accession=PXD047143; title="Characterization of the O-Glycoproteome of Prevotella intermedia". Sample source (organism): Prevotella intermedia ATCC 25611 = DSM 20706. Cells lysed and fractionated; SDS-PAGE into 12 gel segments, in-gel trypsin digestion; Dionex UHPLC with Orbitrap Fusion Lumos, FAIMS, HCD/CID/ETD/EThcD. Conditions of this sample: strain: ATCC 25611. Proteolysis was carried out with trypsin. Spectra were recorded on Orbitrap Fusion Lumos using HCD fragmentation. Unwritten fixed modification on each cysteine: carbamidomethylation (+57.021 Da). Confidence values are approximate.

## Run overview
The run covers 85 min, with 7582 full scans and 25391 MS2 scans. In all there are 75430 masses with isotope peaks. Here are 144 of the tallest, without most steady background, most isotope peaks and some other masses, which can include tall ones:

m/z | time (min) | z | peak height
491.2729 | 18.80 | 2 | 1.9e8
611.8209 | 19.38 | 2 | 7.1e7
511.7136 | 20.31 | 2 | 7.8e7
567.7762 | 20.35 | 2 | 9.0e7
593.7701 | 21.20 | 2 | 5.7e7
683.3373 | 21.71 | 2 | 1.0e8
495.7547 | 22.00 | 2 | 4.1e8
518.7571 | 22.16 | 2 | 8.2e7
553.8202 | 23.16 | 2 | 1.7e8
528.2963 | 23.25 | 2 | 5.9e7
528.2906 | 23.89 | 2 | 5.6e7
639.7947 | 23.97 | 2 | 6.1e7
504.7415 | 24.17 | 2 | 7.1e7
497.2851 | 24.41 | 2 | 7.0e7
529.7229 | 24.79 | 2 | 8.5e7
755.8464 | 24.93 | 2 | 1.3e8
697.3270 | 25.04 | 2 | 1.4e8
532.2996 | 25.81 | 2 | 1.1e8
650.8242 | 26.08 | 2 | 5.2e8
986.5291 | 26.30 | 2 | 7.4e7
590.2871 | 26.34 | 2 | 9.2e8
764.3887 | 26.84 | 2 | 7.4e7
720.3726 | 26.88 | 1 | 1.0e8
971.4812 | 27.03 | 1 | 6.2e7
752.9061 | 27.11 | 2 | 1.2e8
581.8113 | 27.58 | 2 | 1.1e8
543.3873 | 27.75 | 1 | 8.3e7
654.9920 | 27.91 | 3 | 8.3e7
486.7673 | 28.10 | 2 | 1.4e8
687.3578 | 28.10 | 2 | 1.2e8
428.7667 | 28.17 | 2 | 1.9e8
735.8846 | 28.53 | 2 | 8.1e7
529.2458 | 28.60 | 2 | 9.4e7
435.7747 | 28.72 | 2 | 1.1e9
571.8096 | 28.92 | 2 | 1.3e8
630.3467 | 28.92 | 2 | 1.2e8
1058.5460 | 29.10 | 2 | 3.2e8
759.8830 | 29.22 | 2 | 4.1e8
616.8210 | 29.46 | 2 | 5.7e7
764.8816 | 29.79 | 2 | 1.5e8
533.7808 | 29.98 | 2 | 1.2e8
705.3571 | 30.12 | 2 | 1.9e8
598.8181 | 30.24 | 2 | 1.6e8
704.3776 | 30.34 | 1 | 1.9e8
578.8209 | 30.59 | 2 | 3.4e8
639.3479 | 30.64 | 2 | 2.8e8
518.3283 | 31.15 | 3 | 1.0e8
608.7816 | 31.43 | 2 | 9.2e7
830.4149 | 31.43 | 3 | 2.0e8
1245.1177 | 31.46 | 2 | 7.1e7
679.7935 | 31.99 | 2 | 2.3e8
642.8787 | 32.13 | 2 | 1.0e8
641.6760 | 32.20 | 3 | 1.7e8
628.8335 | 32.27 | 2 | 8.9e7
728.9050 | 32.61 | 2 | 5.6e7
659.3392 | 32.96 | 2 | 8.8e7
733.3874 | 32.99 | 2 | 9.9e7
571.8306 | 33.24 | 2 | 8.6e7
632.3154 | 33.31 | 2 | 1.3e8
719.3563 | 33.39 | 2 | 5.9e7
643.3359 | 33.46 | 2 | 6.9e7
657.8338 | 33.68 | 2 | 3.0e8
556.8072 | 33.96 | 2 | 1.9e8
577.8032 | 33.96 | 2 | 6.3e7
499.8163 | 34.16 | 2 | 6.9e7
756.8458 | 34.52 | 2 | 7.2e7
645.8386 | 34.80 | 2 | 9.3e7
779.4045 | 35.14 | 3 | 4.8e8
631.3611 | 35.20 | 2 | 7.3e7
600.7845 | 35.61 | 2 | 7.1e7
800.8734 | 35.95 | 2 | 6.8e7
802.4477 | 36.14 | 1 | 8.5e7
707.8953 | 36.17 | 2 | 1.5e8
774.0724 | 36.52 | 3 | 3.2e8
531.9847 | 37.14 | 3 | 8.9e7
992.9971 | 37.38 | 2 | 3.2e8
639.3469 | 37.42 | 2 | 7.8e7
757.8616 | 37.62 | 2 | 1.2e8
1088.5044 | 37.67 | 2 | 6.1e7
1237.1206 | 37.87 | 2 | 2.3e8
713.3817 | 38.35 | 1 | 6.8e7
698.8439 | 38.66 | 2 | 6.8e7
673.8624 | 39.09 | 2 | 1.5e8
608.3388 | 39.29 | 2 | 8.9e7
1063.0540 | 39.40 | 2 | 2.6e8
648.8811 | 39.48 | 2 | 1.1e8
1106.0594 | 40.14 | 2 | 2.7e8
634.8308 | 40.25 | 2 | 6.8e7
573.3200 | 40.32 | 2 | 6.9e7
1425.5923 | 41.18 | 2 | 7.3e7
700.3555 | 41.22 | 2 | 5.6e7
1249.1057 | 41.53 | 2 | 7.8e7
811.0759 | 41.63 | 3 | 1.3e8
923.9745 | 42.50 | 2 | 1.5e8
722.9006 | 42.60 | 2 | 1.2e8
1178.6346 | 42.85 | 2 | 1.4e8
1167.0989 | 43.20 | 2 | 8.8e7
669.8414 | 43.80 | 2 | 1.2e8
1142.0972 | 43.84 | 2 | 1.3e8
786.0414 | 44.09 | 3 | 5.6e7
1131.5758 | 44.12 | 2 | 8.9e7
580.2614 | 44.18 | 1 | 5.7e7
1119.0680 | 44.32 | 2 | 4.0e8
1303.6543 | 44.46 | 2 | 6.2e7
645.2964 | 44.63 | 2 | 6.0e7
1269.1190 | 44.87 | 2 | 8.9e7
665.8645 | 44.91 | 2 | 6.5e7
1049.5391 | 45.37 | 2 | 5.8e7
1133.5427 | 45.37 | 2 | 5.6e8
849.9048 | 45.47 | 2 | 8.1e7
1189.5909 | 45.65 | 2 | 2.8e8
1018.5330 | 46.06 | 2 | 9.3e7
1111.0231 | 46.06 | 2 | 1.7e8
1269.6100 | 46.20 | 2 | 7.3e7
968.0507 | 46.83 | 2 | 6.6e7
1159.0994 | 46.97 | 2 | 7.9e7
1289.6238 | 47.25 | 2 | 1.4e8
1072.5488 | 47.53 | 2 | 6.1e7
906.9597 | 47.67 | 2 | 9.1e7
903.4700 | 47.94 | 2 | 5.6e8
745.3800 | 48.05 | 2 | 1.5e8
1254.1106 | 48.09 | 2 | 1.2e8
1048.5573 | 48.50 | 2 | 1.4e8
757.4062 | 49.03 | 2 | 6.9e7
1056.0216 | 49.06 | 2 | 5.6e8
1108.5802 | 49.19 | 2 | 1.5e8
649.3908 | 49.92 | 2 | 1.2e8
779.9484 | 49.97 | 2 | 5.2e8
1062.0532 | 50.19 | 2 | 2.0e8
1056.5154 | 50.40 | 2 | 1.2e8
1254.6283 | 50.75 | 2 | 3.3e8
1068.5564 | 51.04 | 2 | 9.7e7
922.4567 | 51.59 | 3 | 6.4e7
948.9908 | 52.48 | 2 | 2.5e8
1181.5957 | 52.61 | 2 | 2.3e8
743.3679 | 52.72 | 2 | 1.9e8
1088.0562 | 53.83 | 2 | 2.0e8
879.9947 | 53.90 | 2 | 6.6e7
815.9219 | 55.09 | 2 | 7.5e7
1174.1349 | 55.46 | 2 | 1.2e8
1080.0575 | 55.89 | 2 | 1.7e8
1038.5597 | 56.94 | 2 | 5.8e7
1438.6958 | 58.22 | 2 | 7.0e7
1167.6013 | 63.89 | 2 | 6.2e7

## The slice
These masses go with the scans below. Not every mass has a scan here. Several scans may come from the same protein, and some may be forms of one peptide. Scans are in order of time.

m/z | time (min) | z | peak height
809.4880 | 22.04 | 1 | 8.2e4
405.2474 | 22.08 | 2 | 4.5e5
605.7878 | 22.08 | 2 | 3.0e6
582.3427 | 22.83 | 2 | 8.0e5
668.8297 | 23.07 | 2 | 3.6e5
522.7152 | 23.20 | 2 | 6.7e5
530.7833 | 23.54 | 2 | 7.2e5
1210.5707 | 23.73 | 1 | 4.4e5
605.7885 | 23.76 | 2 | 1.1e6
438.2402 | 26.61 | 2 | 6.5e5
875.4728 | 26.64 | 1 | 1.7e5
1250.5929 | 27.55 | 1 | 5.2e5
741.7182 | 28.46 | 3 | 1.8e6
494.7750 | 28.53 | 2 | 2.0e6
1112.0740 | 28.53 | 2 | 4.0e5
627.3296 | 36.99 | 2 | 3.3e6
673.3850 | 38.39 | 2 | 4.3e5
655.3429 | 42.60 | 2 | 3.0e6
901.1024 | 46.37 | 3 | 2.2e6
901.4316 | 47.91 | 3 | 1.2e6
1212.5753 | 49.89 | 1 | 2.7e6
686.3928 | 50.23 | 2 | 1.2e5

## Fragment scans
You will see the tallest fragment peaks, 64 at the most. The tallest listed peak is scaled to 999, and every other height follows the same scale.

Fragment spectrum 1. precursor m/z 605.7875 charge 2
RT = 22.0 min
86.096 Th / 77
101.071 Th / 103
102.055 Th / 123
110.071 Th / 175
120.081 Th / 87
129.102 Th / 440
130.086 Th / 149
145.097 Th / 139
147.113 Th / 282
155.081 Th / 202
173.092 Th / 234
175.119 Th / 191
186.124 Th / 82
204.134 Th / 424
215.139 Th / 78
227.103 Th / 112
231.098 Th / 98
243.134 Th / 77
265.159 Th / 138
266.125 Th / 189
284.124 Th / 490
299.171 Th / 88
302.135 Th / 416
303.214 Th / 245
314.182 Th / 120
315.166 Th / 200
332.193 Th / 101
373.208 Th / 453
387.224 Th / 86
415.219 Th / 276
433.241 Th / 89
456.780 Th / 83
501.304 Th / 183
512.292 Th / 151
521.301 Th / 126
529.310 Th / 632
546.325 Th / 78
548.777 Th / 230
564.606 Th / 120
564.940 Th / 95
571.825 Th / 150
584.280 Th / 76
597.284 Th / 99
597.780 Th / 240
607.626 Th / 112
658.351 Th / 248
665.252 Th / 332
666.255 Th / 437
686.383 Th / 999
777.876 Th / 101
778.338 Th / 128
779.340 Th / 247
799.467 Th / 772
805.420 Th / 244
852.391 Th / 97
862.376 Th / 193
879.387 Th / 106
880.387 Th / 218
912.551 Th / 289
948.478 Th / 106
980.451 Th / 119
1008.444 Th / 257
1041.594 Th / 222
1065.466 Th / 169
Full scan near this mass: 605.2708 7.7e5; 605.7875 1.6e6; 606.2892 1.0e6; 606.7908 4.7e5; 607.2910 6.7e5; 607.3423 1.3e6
Peak assignments: 147.11 (y1 +K), 204.13 (y2 +G), 332.19 (y3 +Q), 433.24 (y4 +T), 546.33 (y5 +L), 665.25 (b5), 778.34 (b6 +L), 879.39 (b7 +T), 129.10 (y1-H2O), 130.09 (y1-NH3), 186.12 (y2-H2O), 314.18 (y3-H2O), 315.17 (y3-NH3), 86.10 (Imm-L/I), 101.07 (Imm-Q)
Peptide matches:
* DRDYDLTQGK [confident]
From: DNA topoisomerase IV (CUB97_07180, A0A2M8M9Y3)

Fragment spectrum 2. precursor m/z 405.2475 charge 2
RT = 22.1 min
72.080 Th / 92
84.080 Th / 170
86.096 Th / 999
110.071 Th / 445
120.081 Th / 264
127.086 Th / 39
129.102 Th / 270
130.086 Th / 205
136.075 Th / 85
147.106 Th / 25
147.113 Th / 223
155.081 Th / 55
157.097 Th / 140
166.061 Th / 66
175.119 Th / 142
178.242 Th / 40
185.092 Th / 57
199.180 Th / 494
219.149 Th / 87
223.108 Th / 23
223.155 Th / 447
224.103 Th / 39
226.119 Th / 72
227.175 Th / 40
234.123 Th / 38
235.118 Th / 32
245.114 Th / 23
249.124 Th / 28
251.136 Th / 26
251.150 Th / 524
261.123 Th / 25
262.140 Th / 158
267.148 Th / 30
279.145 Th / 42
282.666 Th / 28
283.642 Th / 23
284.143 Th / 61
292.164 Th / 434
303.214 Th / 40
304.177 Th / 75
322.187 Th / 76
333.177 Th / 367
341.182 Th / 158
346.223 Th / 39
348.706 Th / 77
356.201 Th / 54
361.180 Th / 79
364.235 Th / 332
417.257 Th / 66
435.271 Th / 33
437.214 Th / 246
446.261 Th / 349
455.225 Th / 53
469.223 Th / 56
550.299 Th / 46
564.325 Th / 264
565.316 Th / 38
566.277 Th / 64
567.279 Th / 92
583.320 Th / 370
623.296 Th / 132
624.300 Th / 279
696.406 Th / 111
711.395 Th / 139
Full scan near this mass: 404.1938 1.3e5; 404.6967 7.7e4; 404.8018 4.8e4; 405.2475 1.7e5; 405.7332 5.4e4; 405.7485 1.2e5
Peak assignments: 147.11 (y1 +K), 262.14 (y2 +D), 333.18 (y3 +A), 446.26 (y4 +I), 583.32 (y5 +H), 292.16 (y5(2+)), 696.41 (y6 +I), 348.71 (y6(2+)), 227.18 (b2 +II), 364.24 (b3 +H), 129.10 (y1-H2O), 130.09 (y1-NH3), 245.11 (y2-NH3), 346.22 (b3-H2O), 199.18 (a2), 223.16 (int. IH-CO), 251.15 (int. IH), 322.19 (int. HIA), 435.27 (int. IHIA), 437.21 (int. HIAD), 84.08 (Imm-K-NH3), 86.10 (Imm-L/I), 110.07 (Imm-H)
Peptide matches:
* IIHIADK [confident]
From: DNA topoisomerase IV (CUB97_07180, A0A2M8M9Y3)

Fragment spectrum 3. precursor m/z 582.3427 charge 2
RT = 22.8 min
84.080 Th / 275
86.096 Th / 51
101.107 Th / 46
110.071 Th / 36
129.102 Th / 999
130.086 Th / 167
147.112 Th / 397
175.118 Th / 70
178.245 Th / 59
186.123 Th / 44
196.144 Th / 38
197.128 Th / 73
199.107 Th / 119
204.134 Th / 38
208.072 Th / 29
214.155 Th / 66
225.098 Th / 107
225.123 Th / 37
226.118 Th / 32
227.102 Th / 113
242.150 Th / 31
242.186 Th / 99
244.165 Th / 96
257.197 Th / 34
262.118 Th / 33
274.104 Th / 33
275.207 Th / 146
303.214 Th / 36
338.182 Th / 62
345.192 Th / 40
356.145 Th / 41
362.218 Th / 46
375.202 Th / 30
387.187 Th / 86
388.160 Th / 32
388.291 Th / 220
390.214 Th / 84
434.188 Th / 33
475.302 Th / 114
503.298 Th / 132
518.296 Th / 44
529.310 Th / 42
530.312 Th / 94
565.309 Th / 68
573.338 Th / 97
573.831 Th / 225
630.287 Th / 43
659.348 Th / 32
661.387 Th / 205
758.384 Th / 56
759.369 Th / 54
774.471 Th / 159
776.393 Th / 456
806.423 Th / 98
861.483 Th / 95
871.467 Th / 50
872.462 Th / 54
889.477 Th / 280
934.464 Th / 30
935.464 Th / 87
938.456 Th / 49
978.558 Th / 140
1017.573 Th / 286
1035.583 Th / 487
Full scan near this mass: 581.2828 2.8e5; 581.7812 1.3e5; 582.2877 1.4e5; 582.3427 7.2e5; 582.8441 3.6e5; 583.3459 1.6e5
Peak assignments: 147.11 (y1 +K), 275.21 (y2 +K), 388.29 (y3 +L), 661.39 (y6 +GTD), 774.47 (y7 +I), 978.56 (y9 +GF), 1035.58 (y10 +G), 518.30 (y10(2+)), 186.12 (b2 +KG), 390.21 (b4 +GF), 503.30 (b5 +I), 776.39 (b8 +GTD), 889.48 (b9 +L), 1017.57 (b10 +K), 129.10 (y1-H2O), 130.09 (y1-NH3), 257.20 (y2-H2O), 226.12 (b3-NH3), 758.38 (b8-H2O), 759.37 (b8-NH3), 871.47 (b9-H2O), 101.11 (a1), 362.22 (a4), 475.30 (a5), 861.48 (a9), 573.34 (prec-H2O(2+)), 573.83 (prec-NH3(2+)), 242.19 (int. LK), 262.12 (int. GGF), 274.10 (int. GTD), 375.20 (int. GGFI), 387.19 (int. IGTD), 84.08 (Imm-K-NH3), 86.10 (Imm-L/I)
Peptide matches:
* KGGFIGTDLKK [confident]
From: DNA topoisomerase IV (CUB97_07180, A0A2M8M9Y3)

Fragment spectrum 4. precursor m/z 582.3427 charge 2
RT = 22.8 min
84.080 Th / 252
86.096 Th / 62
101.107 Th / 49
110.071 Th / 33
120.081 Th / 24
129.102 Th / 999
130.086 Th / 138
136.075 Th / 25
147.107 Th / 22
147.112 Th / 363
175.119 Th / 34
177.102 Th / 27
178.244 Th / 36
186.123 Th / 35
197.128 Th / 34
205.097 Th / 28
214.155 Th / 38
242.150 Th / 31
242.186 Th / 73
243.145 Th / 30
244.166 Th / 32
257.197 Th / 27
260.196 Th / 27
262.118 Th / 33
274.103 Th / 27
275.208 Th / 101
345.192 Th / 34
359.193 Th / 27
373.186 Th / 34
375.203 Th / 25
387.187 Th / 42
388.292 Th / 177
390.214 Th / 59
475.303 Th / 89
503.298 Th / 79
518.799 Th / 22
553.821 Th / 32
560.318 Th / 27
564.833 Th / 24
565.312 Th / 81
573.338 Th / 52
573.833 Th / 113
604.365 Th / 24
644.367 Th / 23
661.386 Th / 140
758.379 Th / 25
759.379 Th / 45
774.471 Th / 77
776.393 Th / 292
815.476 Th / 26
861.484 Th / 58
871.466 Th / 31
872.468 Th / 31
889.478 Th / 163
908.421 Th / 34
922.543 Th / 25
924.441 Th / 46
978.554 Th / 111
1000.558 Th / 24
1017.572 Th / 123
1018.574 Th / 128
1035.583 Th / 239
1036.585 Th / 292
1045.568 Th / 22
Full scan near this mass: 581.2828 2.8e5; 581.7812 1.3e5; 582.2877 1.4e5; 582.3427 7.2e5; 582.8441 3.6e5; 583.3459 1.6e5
The same precursor as scan 3 and at about the same time. Recurring here: scan 3's b10, y1, y2, y3, y6, y7, y9 and y10.
Peak assignments: 147.11 (y1 +K), 275.21 (y2 +K), 388.29 (y3 +L), 604.37 (y5 +TD), 661.39 (y6 +G), 774.47 (y7 +I), 978.55 (y9 +GF), 1035.58 (y10 +G), 186.12 (b2 +KG), 243.15 (b3 +G), 390.21 (b4 +F), 503.30 (b5 +I), 560.32 (b6 +G), 776.39 (b8 +TD), 889.48 (b9 +L), 1017.57 (b10 +K), 129.10 (y1-H2O), 130.09 (y1-NH3), 257.20 (y2-H2O), 644.37 (y6-NH3), 373.19 (b4-NH3), 758.38 (b8-H2O), 871.47 (b9-H2O), 101.11 (a1), 475.30 (a5), 861.48 (a9), 573.34 (prec-H2O(2+)), 573.83 (prec-NH3(2+)), 177.10 (int. GF-CO), 205.10 (int. GF), 242.19 (int. LK), 262.12 (int. GGF), 274.10 (int. GTD), 375.20 (int. GGFI), 387.19 (int. IGTD), 84.08 (Imm-K-NH3), 86.10 (Imm-L/I), 120.08 (Imm-F), 872.47 (b9-H2O 13C), 1018.57 (b10 13C), 1036.59 (y10 13C)
Peptide matches:
* KGGFIGTDLKK [confident]
From: DNA topoisomerase IV (CUB97_07180, A0A2M8M9Y3)

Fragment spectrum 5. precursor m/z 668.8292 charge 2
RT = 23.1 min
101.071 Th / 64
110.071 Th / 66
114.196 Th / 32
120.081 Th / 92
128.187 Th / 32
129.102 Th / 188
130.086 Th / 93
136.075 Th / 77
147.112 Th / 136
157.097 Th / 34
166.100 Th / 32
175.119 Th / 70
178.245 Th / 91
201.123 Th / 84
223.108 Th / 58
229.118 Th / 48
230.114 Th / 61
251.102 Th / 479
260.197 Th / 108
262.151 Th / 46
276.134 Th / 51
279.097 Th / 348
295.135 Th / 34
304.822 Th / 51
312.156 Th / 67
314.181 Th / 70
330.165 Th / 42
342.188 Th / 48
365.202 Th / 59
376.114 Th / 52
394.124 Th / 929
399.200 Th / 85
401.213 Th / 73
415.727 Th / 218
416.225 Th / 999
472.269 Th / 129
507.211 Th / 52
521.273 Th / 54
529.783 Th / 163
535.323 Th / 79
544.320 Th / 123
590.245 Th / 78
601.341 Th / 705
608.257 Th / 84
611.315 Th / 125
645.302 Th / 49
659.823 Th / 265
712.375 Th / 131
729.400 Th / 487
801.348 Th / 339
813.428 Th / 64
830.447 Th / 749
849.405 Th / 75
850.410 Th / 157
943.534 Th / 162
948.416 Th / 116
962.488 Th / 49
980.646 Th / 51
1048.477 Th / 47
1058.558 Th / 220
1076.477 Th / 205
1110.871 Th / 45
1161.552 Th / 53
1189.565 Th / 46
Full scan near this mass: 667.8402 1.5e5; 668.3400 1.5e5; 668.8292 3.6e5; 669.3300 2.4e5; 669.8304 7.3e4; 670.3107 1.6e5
Peak assignments: 175.12 (y1 +R), 262.15 (y2 +S), 416.23 (y4 +PG), 544.32 (y5 +K), 601.34 (y6 +G), 729.40 (y7 +Q), 365.20 (y7(2+)), 830.45 (y8 +T), 415.73 (y8(2+)), 943.53 (y9 +L), 472.27 (y9(2+)), 1058.56 (y10 +D), 529.78 (y10(2+)), 611.32 (y11(2+) +Y), 279.10 (b2 +DY), 394.12 (b3 +D), 507.21 (b4 +L), 608.26 (b5 +T), 399.20 (y4-NH3), 712.38 (y7-NH3), 813.43 (y8-NH3), 521.27 (y10-NH3(2+)), 376.11 (b3-H2O), 590.25 (b5-H2O), 251.10 (a2), 659.82 (prec-H2O(2+)), 201.12 (int. DL-CO), 229.12 (int. DL), 230.11 (int. TQ), 312.16 (int. DLT-H2O), 314.18 (int. QGK), 330.17 (int. DLT), 101.07 (Imm-Q), 136.08 (Imm-Y)
Peptide matches:
* DYDLTQGKPGSR [confident]
From: DNA topoisomerase IV (CUB97_07180, A0A2M8M9Y3)

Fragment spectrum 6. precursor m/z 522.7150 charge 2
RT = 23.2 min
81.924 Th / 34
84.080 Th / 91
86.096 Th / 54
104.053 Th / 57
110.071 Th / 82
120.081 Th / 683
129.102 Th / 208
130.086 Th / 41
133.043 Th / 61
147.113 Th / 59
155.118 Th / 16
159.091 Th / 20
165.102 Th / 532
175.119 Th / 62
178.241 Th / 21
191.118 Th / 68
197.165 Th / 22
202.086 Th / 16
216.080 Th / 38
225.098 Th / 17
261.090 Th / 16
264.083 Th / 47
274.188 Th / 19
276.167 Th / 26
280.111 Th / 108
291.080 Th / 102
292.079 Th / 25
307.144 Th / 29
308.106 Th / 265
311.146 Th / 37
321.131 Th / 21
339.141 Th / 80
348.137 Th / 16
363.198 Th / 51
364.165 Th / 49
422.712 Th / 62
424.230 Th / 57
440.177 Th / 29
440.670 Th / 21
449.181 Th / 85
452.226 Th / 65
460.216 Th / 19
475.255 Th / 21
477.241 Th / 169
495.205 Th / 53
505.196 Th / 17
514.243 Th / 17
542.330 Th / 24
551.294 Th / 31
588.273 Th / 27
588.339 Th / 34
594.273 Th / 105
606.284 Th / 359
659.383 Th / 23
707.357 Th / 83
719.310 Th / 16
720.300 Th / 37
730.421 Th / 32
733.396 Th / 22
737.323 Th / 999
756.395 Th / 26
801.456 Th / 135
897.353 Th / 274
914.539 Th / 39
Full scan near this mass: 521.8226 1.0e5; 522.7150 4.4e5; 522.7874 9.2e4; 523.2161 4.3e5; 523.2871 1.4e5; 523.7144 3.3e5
Peak assignments: 175.12 (y1 +R), 276.17 (y2 +T), 363.20 (y3 +S), 477.24 (y4 +N), 606.28 (y5 +E), 737.32 (y6 +M), 897.35 (y7 +C), 449.18 (y7(2+)), 308.11 (b2 +FC), 460.22 (y4-NH3), 588.27 (y5-H2O), 719.31 (y6-H2O), 720.30 (y6-NH3), 440.18 (y7-H2O(2+)), 440.67 (y7-NH3(2+)), 280.11 (a2), 261.09 (int. ME), 264.08 (int. CM-CO), 292.08 (int. CM), 104.05 (Imm-M), 120.08 (Imm-F), 133.04 (Imm-C(cam))
Peptide matches:
* FCMENSTR [confident]
From: DNA topoisomerase IV (CUB97_07180, A0A2M8M9Y3)

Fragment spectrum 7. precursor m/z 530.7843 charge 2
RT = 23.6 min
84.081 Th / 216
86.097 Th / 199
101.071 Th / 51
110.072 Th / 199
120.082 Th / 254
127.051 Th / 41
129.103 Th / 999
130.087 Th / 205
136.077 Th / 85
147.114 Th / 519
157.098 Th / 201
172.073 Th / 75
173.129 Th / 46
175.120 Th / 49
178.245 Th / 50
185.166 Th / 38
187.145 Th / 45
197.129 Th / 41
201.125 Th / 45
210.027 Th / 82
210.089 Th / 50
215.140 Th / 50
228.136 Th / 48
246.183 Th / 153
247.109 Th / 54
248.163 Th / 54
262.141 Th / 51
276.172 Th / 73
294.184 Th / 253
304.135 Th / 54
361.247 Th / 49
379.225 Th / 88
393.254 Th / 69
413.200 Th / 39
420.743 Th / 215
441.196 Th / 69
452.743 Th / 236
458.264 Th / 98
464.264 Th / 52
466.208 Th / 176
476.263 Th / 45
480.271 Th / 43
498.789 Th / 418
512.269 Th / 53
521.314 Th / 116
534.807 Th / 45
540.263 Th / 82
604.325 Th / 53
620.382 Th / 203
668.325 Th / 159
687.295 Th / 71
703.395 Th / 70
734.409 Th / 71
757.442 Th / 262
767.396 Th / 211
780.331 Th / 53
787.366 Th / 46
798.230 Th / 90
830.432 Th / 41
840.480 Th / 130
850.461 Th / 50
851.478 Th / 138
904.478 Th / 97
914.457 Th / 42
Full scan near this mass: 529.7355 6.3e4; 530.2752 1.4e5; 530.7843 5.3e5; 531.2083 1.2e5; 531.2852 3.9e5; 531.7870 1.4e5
Peak assignments: 147.11 (y1 +K), 294.18 (y2 +F), 393.25 (y3 +V), 521.31 (y4 +Q), 620.38 (y5 +V), 757.44 (y6 +H), 379.23 (y6(2+)), 904.48 (y7 +M(+15.99)), 452.74 (y7(2+)), 157.10 (b2 +GV), 304.14 (b3 +M(+15.99)), 441.20 (b4 +H), 540.26 (b5 +V), 668.33 (b6 +Q), 767.40 (b7 +V), 914.46 (b8 +F), 130.09 (y1-NH3), 276.17 (y2-H2O), 840.48 (y7-CH4SO), 420.74 (y7-CH4SO(2+)), 476.26 (b5-CH4SO), 604.33 (b6-CH4SO), 703.40 (b7-CH4SO), 850.46 (b8-CH4SO), 129.10 (a2), 413.20 (a4), 512.27 (a5), 498.79 (prec-CH4SO(2+)), 228.14 (int. VQ), 464.26 (int. HVQV), 84.08 (Imm-K-NH3), 101.07 (Imm-Q), 110.07 (Imm-H), 120.08 (Imm-F)
Peptide matches:
* GVM(+15.99)HVQVFK [confident]
From: DNA topoisomerase IV (CUB97_07180, A0A2M8M9Y3)

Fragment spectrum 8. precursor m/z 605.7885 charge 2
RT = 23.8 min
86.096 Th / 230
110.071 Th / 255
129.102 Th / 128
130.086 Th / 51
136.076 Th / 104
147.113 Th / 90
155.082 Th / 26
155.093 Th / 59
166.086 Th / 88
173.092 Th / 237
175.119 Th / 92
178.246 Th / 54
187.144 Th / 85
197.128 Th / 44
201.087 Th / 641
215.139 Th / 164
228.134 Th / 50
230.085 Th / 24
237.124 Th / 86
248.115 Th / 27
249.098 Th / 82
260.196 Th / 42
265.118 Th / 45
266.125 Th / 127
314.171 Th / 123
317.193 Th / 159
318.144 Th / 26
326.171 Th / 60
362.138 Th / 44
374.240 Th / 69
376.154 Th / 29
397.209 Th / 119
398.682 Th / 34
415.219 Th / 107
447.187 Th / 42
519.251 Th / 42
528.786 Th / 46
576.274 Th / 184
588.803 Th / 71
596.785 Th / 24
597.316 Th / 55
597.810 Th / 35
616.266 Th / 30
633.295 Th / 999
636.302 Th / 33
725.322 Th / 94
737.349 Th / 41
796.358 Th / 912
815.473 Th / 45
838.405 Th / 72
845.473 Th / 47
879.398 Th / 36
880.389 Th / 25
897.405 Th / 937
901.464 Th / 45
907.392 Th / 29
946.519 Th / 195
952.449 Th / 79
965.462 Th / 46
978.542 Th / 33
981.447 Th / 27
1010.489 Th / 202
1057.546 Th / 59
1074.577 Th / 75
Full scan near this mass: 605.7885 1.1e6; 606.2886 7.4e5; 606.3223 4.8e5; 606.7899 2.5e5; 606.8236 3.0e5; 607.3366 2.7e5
Peak assignments: 175.12 (y1 +R), 317.19 (y3 +AA), 519.25 (y5 +SD), 576.27 (y6 +G), 633.30 (y7 +G), 796.36 (y8 +Y), 398.68 (y8(2+)), 897.41 (y9 +T), 1010.49 (y10 +I), 201.09 (b2 +AE), 314.17 (b3 +I), 415.22 (b4 +T), 616.27 (y7-NH3), 879.40 (y9-H2O), 397.21 (b4-H2O), 173.09 (a2), 596.79 (prec-H2O(2+)), 187.14 (int. IT-CO), 197.13 (int. IT-H2O), 215.14 (int. IT), 237.12 (int. TY-CO), 265.12 (int. TY), 86.10 (Imm-L/I), 136.08 (Imm-Y)
Peptide matches:
* AEITYGGSDAAR [confident]
From: DNA topoisomerase IV (CUB97_07180, A0A2M8M9Y3)

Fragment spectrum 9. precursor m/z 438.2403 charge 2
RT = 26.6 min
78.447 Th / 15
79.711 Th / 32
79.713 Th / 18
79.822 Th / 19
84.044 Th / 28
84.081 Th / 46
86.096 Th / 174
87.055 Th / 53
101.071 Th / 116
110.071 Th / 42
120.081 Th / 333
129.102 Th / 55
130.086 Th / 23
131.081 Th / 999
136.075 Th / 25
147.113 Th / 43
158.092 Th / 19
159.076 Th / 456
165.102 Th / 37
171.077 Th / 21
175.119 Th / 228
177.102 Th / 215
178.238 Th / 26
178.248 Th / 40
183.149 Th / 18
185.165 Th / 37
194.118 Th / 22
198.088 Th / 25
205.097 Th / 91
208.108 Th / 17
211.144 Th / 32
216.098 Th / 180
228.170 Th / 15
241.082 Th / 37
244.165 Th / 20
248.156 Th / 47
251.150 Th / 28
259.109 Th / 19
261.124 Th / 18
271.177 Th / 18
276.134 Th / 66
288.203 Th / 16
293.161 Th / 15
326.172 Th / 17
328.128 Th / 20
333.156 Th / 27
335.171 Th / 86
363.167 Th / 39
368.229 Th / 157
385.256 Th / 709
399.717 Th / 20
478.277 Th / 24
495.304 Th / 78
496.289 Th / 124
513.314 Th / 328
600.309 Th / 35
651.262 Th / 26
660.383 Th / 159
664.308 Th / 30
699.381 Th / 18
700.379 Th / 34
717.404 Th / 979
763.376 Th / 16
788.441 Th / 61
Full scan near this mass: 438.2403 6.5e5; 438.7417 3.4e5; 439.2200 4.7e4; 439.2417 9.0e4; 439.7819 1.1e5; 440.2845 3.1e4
Peak assignments: 175.12 (y1 +R), 288.20 (y2 +L), 385.26 (y3 +P), 513.31 (y4 +Q), 660.38 (y5 +F), 717.40 (y6 +G), 788.44 (y7 +A), 159.08 (b2 +SA), 216.10 (b3 +G), 363.17 (b4 +F), 158.09 (y1-NH3), 271.18 (y2-NH3), 368.23 (y3-NH3), 495.30 (y4-H2O), 496.29 (y4-NH3), 700.38 (y6-NH3), 198.09 (b3-H2O), 131.08 (a2), 335.17 (a4), 177.10 (int. GF-CO), 183.15 (int. PL-CO), 205.10 (int. GF), 211.14 (int. PL), 276.13 (int. FQ), 333.16 (int. GFQ), 84.04 (Imm-Q-NH3), 86.10 (Imm-L/I), 101.07 (Imm-Q), 120.08 (Imm-F)
Peptide matches:
* SAGFQPLR [confident]
From: D-alanyl-D-alanine dipeptidase (CUC04_06615, A0A2G9IIA2)

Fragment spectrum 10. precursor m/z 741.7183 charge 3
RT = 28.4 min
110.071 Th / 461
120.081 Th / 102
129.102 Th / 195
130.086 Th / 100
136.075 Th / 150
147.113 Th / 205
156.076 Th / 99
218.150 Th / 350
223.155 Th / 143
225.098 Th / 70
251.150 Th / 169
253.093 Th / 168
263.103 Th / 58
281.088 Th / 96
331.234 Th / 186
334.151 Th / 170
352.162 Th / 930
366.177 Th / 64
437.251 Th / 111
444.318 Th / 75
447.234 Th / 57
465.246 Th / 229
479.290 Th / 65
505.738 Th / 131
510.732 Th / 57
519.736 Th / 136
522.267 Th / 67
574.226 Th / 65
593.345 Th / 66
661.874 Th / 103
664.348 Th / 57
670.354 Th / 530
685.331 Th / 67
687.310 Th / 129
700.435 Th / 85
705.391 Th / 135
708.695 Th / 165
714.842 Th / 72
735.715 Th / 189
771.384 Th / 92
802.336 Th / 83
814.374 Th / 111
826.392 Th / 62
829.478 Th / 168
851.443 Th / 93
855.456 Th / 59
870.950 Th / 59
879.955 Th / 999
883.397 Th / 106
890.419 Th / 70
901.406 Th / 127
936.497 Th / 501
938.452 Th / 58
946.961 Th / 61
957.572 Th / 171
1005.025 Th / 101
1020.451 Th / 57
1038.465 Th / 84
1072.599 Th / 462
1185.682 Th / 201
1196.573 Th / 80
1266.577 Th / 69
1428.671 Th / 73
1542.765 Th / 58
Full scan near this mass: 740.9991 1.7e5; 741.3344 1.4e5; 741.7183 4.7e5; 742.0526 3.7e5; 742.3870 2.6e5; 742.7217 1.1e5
Peak assignments: 147.11 (y1 +K), 218.15 (y2 +A), 331.23 (y3 +L), 444.32 (y4 +L), 700.44 (y6 +QQ), 829.48 (y7 +E), 957.57 (y8 +K), 479.29 (y8(2+)), 1072.60 (y9 +D), 1185.68 (y10 +I), 593.35 (y10(2+)), 661.87 (y11(2+) +H), 705.39 (y12(2+) +S), 851.44 (y14(2+) +YE), 879.96 (y15(2+) +G), 936.50 (y16(2+) +L), 1005.03 (y17(2+) +H), 670.35 (y17(3+)), 708.70 (y18(3+) +D), 352.16 (b3 +VDH), 465.25 (b4 +L), 522.27 (b5 +G), 685.33 (b6 +Y), 814.37 (b7 +E), 901.41 (b8 +S), 1038.47 (b9 +H), 519.74 (b9(2+)), 1266.58 (b11 +ID), 826.39 (b14(2+) +KEQ), 890.42 (b15(2+) +Q), 946.96 (b16(2+) +L), 129.10 (y1-H2O), 130.09 (y1-NH3), 870.95 (y15-H2O(2+)), 334.15 (b3-H2O), 447.23 (b4-H2O), 883.40 (b8-H2O), 1020.45 (b9-H2O), 510.73 (b9-H2O(2+)), 938.45 (b16-NH3(2+)), 437.25 (a4), 735.72 (prec-H2O(3+)), 223.16 (int. HL-CO), 225.10 (int. SH), 251.15 (int. HL), 253.09 (int. DH), 366.18 (int. DHL), 110.07 (Imm-H), 136.08 (Imm-Y)
Peptide matches:
* VDHLGYESHIDKEQQLLAK [confident]
From: D-alanyl-D-alanine dipeptidase (CUC04_06615, A0A2G9IIA2)

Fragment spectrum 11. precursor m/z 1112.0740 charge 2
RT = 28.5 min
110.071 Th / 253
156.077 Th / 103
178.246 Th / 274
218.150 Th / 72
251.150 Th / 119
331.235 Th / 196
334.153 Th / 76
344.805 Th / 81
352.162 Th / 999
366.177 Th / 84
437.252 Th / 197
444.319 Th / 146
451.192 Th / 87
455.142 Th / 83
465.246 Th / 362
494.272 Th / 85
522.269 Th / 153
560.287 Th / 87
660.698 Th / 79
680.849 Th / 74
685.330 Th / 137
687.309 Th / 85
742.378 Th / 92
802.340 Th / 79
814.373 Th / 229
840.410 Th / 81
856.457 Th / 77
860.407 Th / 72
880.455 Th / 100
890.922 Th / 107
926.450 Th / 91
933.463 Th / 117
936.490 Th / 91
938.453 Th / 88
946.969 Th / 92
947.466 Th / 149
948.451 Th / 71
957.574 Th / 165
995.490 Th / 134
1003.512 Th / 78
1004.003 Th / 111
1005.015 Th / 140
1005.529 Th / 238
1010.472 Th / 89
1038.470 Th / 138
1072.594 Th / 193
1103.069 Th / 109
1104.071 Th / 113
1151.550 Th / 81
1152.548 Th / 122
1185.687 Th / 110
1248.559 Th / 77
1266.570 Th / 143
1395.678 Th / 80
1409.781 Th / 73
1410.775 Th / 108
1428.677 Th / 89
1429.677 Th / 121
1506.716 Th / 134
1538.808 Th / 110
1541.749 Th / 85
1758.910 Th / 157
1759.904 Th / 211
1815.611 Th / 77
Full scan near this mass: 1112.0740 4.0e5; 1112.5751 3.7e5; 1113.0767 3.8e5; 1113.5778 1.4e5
Same neutral mass as scan 10, at another charge and at about the same time. The peaks in common include scan 10's y2, y3, y4, y8, y9, y10, y16(2+) and y17(2+).
Peak assignments: 218.15 (y2 +AK), 331.24 (y3 +L), 444.32 (y4 +L), 957.57 (y8), 1072.59 (y9 +D), 1185.69 (y10 +I), 1409.78 (y12 +SH), 1538.81 (y13 +E), 1758.91 (y15 +GY), 936.49 (y16(2+) +L), 1005.02 (y17(2+) +H), 352.16 (b3 +VDH), 465.25 (b4 +L), 522.27 (b5 +G), 685.33 (b6 +Y), 814.37 (b7 +E), 1038.47 (b9 +SH), 1151.55 (b10 +I), 1266.57 (b11 +D), 946.97 (b16(2+)), 1003.51 (b17(2+) +L), 334.15 (b3-H2O), 1248.56 (b11-H2O), 1506.72 (b13-NH3), 938.45 (b16-NH3(2+)), 437.25 (a4), 494.27 (a5), 1010.47 (a9), 1103.07 (prec-H2O(2+)), 251.15 (int. HL), 366.18 (int. DHL), 110.07 (Imm-H), 947.47 (b16(2+) 13C), 1410.78 (y12 13C), 1759.90 (y15 13C)
Peptide matches:
* VDHLGYESHIDKEQQLLAK [confident]
From: D-alanyl-D-alanine dipeptidase (CUC04_06615, A0A2G9IIA2)

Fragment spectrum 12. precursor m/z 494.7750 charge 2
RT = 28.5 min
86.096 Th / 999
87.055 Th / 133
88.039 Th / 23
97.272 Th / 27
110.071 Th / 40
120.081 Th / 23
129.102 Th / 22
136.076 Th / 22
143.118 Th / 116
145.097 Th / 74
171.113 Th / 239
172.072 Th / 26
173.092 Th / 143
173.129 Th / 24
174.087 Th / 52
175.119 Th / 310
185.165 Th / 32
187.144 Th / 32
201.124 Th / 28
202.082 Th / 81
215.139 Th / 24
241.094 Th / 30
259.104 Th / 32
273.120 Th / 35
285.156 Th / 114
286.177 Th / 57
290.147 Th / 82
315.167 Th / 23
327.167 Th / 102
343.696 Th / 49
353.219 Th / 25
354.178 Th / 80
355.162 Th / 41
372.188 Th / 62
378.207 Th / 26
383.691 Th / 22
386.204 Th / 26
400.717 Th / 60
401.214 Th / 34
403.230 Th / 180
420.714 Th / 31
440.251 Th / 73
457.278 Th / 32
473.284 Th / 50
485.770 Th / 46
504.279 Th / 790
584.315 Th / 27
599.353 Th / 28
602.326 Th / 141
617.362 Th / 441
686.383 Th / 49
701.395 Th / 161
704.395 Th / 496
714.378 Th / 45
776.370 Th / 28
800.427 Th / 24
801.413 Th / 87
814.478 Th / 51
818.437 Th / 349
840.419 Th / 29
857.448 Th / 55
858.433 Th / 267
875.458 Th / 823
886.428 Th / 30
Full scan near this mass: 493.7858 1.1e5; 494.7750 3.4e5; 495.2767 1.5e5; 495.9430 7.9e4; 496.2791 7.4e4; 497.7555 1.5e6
Peak assignments: 175.12 (y1 +R), 290.15 (y2 +D), 403.23 (y3 +L), 504.28 (y4 +T), 617.36 (y5 +L), 704.40 (y6 +S), 818.44 (y7 +N), 875.46 (y8 +G), 171.11 (b2 +LG), 285.16 (b3 +N), 372.19 (b4 +S), 273.12 (y2-NH3), 386.20 (y3-NH3), 599.35 (y5-H2O), 686.38 (y6-H2O), 343.70 (y6-H2O(2+)), 800.43 (y7-H2O), 801.41 (y7-NH3), 400.72 (y7-H2O(2+)), 857.45 (y8-H2O), 858.43 (y8-NH3), 354.18 (b4-H2O), 355.16 (b4-NH3), 143.12 (a2), 485.77 (prec-H2O(2+)), 172.07 (int. GN), 173.13 (int. SL-CO), 174.09 (int. NS-CO), 187.14 (int. LT-CO), 201.12 (int. SL), 202.08 (int. NS), 215.14 (int. LT), 241.09 (int. GNS-H2O), 259.10 (int. GNS), 315.17 (int. NSL), 86.10 (Imm-L/I), 87.06 (Imm-N), 88.04 (Imm-D)
Peptide matches:
* LGNSLTLDR [confident]
From: Integrase (PIOMA14_I_1435, A0A0S3UKL1)

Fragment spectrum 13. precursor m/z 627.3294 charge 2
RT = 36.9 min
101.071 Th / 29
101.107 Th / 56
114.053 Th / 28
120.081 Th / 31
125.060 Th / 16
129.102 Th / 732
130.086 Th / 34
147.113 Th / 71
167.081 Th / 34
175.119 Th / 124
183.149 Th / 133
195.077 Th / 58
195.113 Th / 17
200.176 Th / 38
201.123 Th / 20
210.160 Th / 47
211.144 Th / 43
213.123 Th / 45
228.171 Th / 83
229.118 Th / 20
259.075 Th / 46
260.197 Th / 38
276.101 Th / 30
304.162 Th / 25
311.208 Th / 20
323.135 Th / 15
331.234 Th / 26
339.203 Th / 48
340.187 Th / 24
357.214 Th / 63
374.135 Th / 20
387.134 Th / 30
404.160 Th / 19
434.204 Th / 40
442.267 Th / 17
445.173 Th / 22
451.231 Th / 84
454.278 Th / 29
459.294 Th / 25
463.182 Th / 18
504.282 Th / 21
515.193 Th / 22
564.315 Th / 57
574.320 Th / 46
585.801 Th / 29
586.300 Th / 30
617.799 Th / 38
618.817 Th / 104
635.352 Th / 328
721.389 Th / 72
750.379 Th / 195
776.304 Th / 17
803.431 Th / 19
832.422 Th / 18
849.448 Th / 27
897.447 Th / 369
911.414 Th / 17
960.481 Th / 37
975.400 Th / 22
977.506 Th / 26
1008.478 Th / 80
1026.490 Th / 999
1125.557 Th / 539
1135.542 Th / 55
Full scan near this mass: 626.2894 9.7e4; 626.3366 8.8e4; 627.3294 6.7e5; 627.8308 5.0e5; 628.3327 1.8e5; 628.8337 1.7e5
Peak assignments: 175.12 (y1 +R), 304.16 (y2 +E), 451.23 (y3 +F), 564.32 (y4 +I), 635.35 (y5 +A), 750.38 (y6 +D), 897.45 (y7 +F), 1026.49 (y8 +E), 1125.56 (y9 +V), 228.17 (b2 +KV), 357.21 (b3 +E), 504.28 (b4 +F), 803.43 (b7 +DAI), 434.20 (y3-NH3), 1008.48 (y8-H2O), 210.16 (b2-H2O), 211.14 (b2-NH3), 339.20 (b3-H2O), 340.19 (b3-NH3), 101.11 (a1), 200.18 (a2), 618.82 (prec-NH3(2+)), 201.12 (int. VE-CO), 229.12 (int. VE), 463.18 (int. EFDA), 120.08 (Imm-F)
Peptide matches:
* KVEFDAIFER [confident]
From: Integrase (PIOMA14_I_1435, A0A0S3UKL1)

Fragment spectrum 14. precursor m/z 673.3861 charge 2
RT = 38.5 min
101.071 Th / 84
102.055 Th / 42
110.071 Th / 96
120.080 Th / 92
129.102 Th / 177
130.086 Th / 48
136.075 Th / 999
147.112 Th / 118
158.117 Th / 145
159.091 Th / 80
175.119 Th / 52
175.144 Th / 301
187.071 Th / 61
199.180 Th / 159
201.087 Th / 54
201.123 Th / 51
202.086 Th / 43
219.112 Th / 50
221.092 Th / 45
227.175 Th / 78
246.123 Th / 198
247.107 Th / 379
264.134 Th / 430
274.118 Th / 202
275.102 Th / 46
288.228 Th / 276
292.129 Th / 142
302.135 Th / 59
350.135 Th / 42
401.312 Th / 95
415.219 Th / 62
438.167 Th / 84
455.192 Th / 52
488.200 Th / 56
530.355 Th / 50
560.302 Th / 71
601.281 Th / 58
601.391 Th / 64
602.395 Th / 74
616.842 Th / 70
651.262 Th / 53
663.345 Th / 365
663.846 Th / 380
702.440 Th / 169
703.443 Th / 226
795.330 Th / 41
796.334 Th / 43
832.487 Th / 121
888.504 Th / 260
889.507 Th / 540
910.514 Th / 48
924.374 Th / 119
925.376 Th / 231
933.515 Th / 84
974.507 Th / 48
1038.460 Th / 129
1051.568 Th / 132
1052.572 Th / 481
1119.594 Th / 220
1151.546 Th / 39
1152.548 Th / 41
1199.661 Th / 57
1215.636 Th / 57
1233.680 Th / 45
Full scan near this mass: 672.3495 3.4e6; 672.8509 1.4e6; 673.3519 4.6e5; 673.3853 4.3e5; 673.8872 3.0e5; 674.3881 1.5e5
Peak assignments: 147.11 (y1 +K), 933.52 (y8), 1119.59 (y9 +W), 560.30 (y9(2+)), 616.84 (y10(2+) +L), 227.18 (b2 +IL), 1199.66 (b10), 129.10 (y1-H2O), 130.09 (y1-NH3), 199.18 (a2), 120.08 (Imm-F), 159.09 (Imm-W)
Peptide matches:
* ILWDRPITGFK [confident]
From: Integrase (PIOMA14_I_1435, A0A0S3UKL1)

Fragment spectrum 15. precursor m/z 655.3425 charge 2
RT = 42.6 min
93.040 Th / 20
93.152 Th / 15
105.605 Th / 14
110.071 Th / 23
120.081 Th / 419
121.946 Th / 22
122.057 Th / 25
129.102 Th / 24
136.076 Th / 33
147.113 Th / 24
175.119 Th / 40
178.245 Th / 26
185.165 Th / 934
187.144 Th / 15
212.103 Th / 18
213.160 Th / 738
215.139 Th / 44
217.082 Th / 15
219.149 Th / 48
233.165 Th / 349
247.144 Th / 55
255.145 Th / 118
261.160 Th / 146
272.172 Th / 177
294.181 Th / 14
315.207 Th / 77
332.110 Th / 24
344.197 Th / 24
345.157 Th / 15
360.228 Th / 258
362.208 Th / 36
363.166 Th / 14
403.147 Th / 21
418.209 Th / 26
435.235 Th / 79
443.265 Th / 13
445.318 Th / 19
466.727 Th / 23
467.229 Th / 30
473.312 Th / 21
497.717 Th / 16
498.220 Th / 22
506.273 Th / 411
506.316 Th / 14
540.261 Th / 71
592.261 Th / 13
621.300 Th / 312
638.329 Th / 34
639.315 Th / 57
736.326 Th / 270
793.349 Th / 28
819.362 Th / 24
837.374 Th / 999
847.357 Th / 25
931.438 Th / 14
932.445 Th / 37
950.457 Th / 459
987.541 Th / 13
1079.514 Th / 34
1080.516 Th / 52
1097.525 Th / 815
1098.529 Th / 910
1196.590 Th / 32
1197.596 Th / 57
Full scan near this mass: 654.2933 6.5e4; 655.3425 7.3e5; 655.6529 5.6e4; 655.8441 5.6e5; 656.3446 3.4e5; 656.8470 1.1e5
Peak assignments: 175.12 (y1 +R), 272.17 (y2 +P), 435.24 (y3 +Y), 506.27 (y4 +A), 621.30 (y5 +D), 736.33 (y6 +D), 837.37 (y7 +T), 950.46 (y8 +L), 1097.53 (y9 +F), 1196.59 (y10 +V), 213.16 (b2 +LV), 360.23 (b3 +F), 473.31 (b4 +L), 255.15 (y2-NH3), 418.21 (y3-NH3), 819.36 (y7-H2O), 932.45 (y8-H2O), 466.73 (y8-H2O(2+)), 1079.51 (y9-H2O), 540.26 (y9-H2O(2+)), 185.17 (a2), 445.32 (a4), 187.14 (int. LT-CO), 215.14 (int. LT), 217.08 (int. TD), 219.15 (int. VF-CO), 233.17 (int. FL-CO), 247.14 (int. VF), 261.16 (int. FL), 332.11 (int. TDD), 344.20 (int. FLT-H2O), 362.21 (int. FLT), 403.15 (int. TDDA), 120.08 (Imm-F), 136.08 (Imm-Y), 1098.53 (y9 13C)
Peptide matches:
* LVFLTDDAYPR [confident]
From: DNA topoisomerase IV (CUB97_07180, A0A2M8M9Y3)

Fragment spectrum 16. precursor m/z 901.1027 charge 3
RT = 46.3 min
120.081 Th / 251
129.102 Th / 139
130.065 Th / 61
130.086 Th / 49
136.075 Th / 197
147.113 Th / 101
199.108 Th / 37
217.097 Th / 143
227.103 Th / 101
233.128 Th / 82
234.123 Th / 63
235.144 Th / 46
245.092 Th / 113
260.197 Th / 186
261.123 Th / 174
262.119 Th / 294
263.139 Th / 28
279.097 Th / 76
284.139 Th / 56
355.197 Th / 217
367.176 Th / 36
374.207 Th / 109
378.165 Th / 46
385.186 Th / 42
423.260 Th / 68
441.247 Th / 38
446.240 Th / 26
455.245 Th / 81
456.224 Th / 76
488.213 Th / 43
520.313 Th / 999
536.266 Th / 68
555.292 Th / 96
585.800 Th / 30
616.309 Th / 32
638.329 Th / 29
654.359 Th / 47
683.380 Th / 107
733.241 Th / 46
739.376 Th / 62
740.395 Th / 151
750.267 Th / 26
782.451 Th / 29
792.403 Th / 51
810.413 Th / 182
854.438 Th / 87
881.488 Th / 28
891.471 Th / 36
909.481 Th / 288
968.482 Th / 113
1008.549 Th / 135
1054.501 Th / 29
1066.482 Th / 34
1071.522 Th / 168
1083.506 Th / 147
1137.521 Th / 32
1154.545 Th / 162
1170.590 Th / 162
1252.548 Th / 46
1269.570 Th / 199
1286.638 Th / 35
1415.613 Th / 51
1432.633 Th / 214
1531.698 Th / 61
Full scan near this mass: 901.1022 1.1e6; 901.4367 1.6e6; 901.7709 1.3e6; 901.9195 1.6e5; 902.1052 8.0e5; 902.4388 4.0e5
Peak assignments: 147.11 (y1 +K), 260.20 (y2 +L), 423.26 (y3 +Y), 520.31 (y4 +P), 683.38 (y5 +Y), 740.40 (y6 +G), 854.44 (y7 +N), 968.48 (y8 +N), 1083.51 (y9 +D), 1154.55 (y10 +A), 1269.57 (y11 +D), 1432.63 (y12 +Y), 1531.70 (y13 +V), 262.12 (b2 +FN), 488.21 (b4 +PE), 616.31 (b5 +K), 1071.52 (b9), 536.27 (b9(2+)), 1170.59 (b10 +V), 585.80 (b10(2+)), 129.10 (y1-H2O), 130.09 (y1-NH3), 1066.48 (y9-NH3), 1137.52 (y10-NH3), 1252.55 (y11-NH3), 1415.61 (y12-NH3), 245.09 (b2-NH3), 1054.50 (b9-NH3), 234.12 (a2), 199.11 (int. PE-CO), 227.10 (int. PE), 233.13 (int. YP-CO), 235.14 (int. VY-CO), 261.12 (int. YP), 263.14 (int. VY), 279.10 (int. YD), 284.14 (int. PW), 355.20 (int. PEK), 367.18 (int. PWT-H2O), 374.21 (int. PYL), 378.17 (int. VYD), 385.19 (int. PWT), 456.22 (int. PWTA), 555.29 (int. PWTAV), 638.33 (int. PEKPW), 654.36 (int. PWTAVV), 739.38 (int. PEKPWT), 120.08 (Imm-F), 136.08 (Imm-Y)
Peptide matches:
* FNPEKPWTAVVYDADNNGYPYLK [confident]
From: DNA topoisomerase IV (CUB97_07180, A0A2M8M9Y3)

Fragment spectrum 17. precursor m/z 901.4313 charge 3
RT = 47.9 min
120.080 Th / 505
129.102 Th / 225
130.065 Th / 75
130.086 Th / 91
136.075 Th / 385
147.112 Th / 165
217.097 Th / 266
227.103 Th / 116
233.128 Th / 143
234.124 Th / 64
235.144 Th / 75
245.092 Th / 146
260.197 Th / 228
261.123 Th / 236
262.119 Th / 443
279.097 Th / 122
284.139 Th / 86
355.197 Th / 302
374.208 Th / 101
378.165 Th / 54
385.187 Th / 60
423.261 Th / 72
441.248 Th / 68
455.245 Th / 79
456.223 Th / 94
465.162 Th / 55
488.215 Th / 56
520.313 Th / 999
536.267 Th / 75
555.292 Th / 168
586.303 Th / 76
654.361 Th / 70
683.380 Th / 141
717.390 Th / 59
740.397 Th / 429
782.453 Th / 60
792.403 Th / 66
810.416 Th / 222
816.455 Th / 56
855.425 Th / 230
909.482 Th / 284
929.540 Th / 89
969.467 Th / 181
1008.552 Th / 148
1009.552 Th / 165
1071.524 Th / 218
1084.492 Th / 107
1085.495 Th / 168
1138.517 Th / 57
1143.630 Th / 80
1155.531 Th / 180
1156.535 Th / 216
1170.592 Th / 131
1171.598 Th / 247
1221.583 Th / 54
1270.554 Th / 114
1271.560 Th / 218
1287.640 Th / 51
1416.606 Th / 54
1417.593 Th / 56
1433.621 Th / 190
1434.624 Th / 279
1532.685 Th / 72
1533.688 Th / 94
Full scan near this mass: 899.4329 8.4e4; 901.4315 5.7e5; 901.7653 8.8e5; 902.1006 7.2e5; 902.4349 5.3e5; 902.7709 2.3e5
Compared with scan 16, this peptide measures about 0.99 Da heavier. Recurring here: scan 16's b9(2+), b10, y1, y2, y3, y4, y5 and y6. Shifted by that mass: that scan's y7 to 855.43, y8 to 969.47, y9 to 1084.49, y10 to 1155.53, y11 to 1270.55.
Peak assignments: 147.11 (y1 +K), 260.20 (y2 +L), 423.26 (y3 +Y), 520.31 (y4 +P), 683.38 (y5 +Y), 740.40 (y6 +G), 855.43 (y7 +N(+0.98)), 969.47 (y8 +N), 1084.49 (y9 +D), 1155.53 (y10 +A), 1270.55 (y11 +D), 1433.62 (y12 +Y), 1532.69 (y13 +V), 262.12 (b2 +FN), 488.22 (b4 +PE), 1071.52 (b9), 536.27 (b9(2+)), 1170.59 (b10 +V), 129.10 (y1-H2O), 130.09 (y1-NH3), 1416.61 (y12-NH3), 245.09 (b2-NH3), 234.12 (a2), 227.10 (int. PE), 233.13 (int. YP-CO), 261.12 (int. YP), 279.10 (int. YD), 284.14 (int. PW), 355.20 (int. PEK), 374.21 (int. PYL), 378.17 (int. VYD), 385.19 (int. PWT), 456.22 (int. PWTA), 465.16 (int. YDAD), 555.29 (int. PWTAV), 654.36 (int. PWTAVV), 120.08 (Imm-F), 136.08 (Imm-Y), 1156.54 (y10 13C), 1434.62 (y12 13C), 1533.69 (y13 13C)
Peptide matches:
* FNPEKPWTAVVYDADNN(+0.98)GYPYLK [confident]
From: DNA topoisomerase IV (CUB97_07180, A0A2M8M9Y3)

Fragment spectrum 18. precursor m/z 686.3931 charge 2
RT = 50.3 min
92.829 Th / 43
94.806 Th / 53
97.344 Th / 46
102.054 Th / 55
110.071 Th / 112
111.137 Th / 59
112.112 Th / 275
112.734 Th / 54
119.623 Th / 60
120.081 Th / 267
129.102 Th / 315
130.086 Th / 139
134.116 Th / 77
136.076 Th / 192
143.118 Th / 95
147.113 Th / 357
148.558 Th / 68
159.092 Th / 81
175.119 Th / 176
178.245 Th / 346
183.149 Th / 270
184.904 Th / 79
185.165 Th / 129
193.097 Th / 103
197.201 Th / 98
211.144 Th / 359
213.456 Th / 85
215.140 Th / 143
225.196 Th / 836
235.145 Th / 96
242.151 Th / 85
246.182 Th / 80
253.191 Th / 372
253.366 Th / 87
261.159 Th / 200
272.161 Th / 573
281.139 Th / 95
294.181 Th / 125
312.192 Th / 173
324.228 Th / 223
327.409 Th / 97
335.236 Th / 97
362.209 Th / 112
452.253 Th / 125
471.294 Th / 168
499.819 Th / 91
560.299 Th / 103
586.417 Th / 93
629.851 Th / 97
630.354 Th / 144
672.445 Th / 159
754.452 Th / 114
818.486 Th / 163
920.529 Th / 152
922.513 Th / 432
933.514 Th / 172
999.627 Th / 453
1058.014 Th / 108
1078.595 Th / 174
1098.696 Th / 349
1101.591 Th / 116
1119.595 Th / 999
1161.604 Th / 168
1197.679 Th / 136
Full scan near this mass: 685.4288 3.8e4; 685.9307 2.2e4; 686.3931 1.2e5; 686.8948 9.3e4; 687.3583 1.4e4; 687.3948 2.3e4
Peak assignments: 147.11 (y1 +K), 294.18 (y2 +F), 452.25 (y4 +TG), 818.49 (y7 +RPI), 933.51 (y8 +D), 1119.60 (y9 +W), 560.30 (y9(2+)), 253.19 (b2 +(+26.02)-IL), 920.53 (b7), 1078.60 (b9 +TG), 129.10 (y1-H2O), 130.09 (y1-NH3), 1101.59 (y9-H2O), 112.11 (a1), 225.20 (a2), 272.16 (int. ITG), 312.19 (int. PIT), 120.08 (Imm-F), 159.09 (Imm-W)
Peptide matches:
* (+26.02)-ILWDRPITGFK [tentative]
From: Integrase (PIOMA14_I_1435, A0A0S3UKL1), if the peptide is right

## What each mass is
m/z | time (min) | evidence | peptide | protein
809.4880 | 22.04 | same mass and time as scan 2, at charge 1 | IIHIADK | DNA topoisomerase IV (A0A2M8M9Y3)
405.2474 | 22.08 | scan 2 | IIHIADK | DNA topoisomerase IV (A0A2M8M9Y3)
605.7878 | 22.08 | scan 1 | DRDYDLTQGK | DNA topoisomerase IV (A0A2M8M9Y3)
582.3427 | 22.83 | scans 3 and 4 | KGGFIGTDLKK | DNA topoisomerase IV (A0A2M8M9Y3)
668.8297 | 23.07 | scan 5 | DYDLTQGKPGSR | DNA topoisomerase IV (A0A2M8M9Y3)
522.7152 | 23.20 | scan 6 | FCMENSTR | DNA topoisomerase IV (A0A2M8M9Y3)
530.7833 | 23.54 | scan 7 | GVM(+15.99)HVQVFK | DNA topoisomerase IV (A0A2M8M9Y3)
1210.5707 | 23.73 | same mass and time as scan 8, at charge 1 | AEITYGGSDAAR | DNA topoisomerase IV (A0A2M8M9Y3)
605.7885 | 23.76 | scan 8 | AEITYGGSDAAR | DNA topoisomerase IV (A0A2M8M9Y3)
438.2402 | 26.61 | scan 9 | SAGFQPLR | D-alanyl-D-alanine dipeptidase (A0A2G9IIA2)
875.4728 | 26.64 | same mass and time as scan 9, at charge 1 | SAGFQPLR | D-alanyl-D-alanine dipeptidase (A0A2G9IIA2)
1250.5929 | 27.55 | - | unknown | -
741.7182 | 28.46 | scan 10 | VDHLGYESHIDKEQQLLAK | D-alanyl-D-alanine dipeptidase (A0A2G9IIA2)
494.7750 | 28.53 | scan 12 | LGNSLTLDR | Integrase (A0A0S3UKL1)
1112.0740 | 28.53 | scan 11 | VDHLGYESHIDKEQQLLAK | D-alanyl-D-alanine dipeptidase (A0A2G9IIA2)
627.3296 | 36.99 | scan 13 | KVEFDAIFER | Integrase (A0A0S3UKL1)
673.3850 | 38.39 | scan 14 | ILWDRPITGFK | Integrase (A0A0S3UKL1)
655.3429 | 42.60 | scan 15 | LVFLTDDAYPR | DNA topoisomerase IV (A0A2M8M9Y3)
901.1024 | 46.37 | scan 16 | FNPEKPWTAVVYDADNNGYPYLK | DNA topoisomerase IV (A0A2M8M9Y3)
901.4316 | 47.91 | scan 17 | FNPEKPWTAVVYDADNN(+0.98)GYPYLK | DNA topoisomerase IV (A0A2M8M9Y3)
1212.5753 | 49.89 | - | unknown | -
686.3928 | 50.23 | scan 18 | (+26.02)-ILWDRPITGFK (only a guess) | Integrase (A0A0S3UKL1), if the peptide is right

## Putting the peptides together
- Scans 1, 2, 3, 4, 5, 6, 7, 8, 15, 16 and 17: 9 peptides of DNA topoisomerase IV (CUB97_07180, A0A2M8M9Y3). These scans cover residues 547-557, 581-587, 593-601, 634-647, 778-800, 802-809 and 822-844 of its 945 residues.
- Scans 9, 10 and 11: 2 peptides of D-alanyl-D-alanine dipeptidase (CUC04_06615, A0A2G9IIA2). These scans cover residues 188-206 and 226-233 of its 255 residues.
- Scans 12, 13 and 14: 3 peptides of Integrase (PIOMA14_I_1435, A0A0S3UKL1). These scans cover residues 80-89, 97-105 and 157-167 of its 487 residues. Scan 18 may belong here too.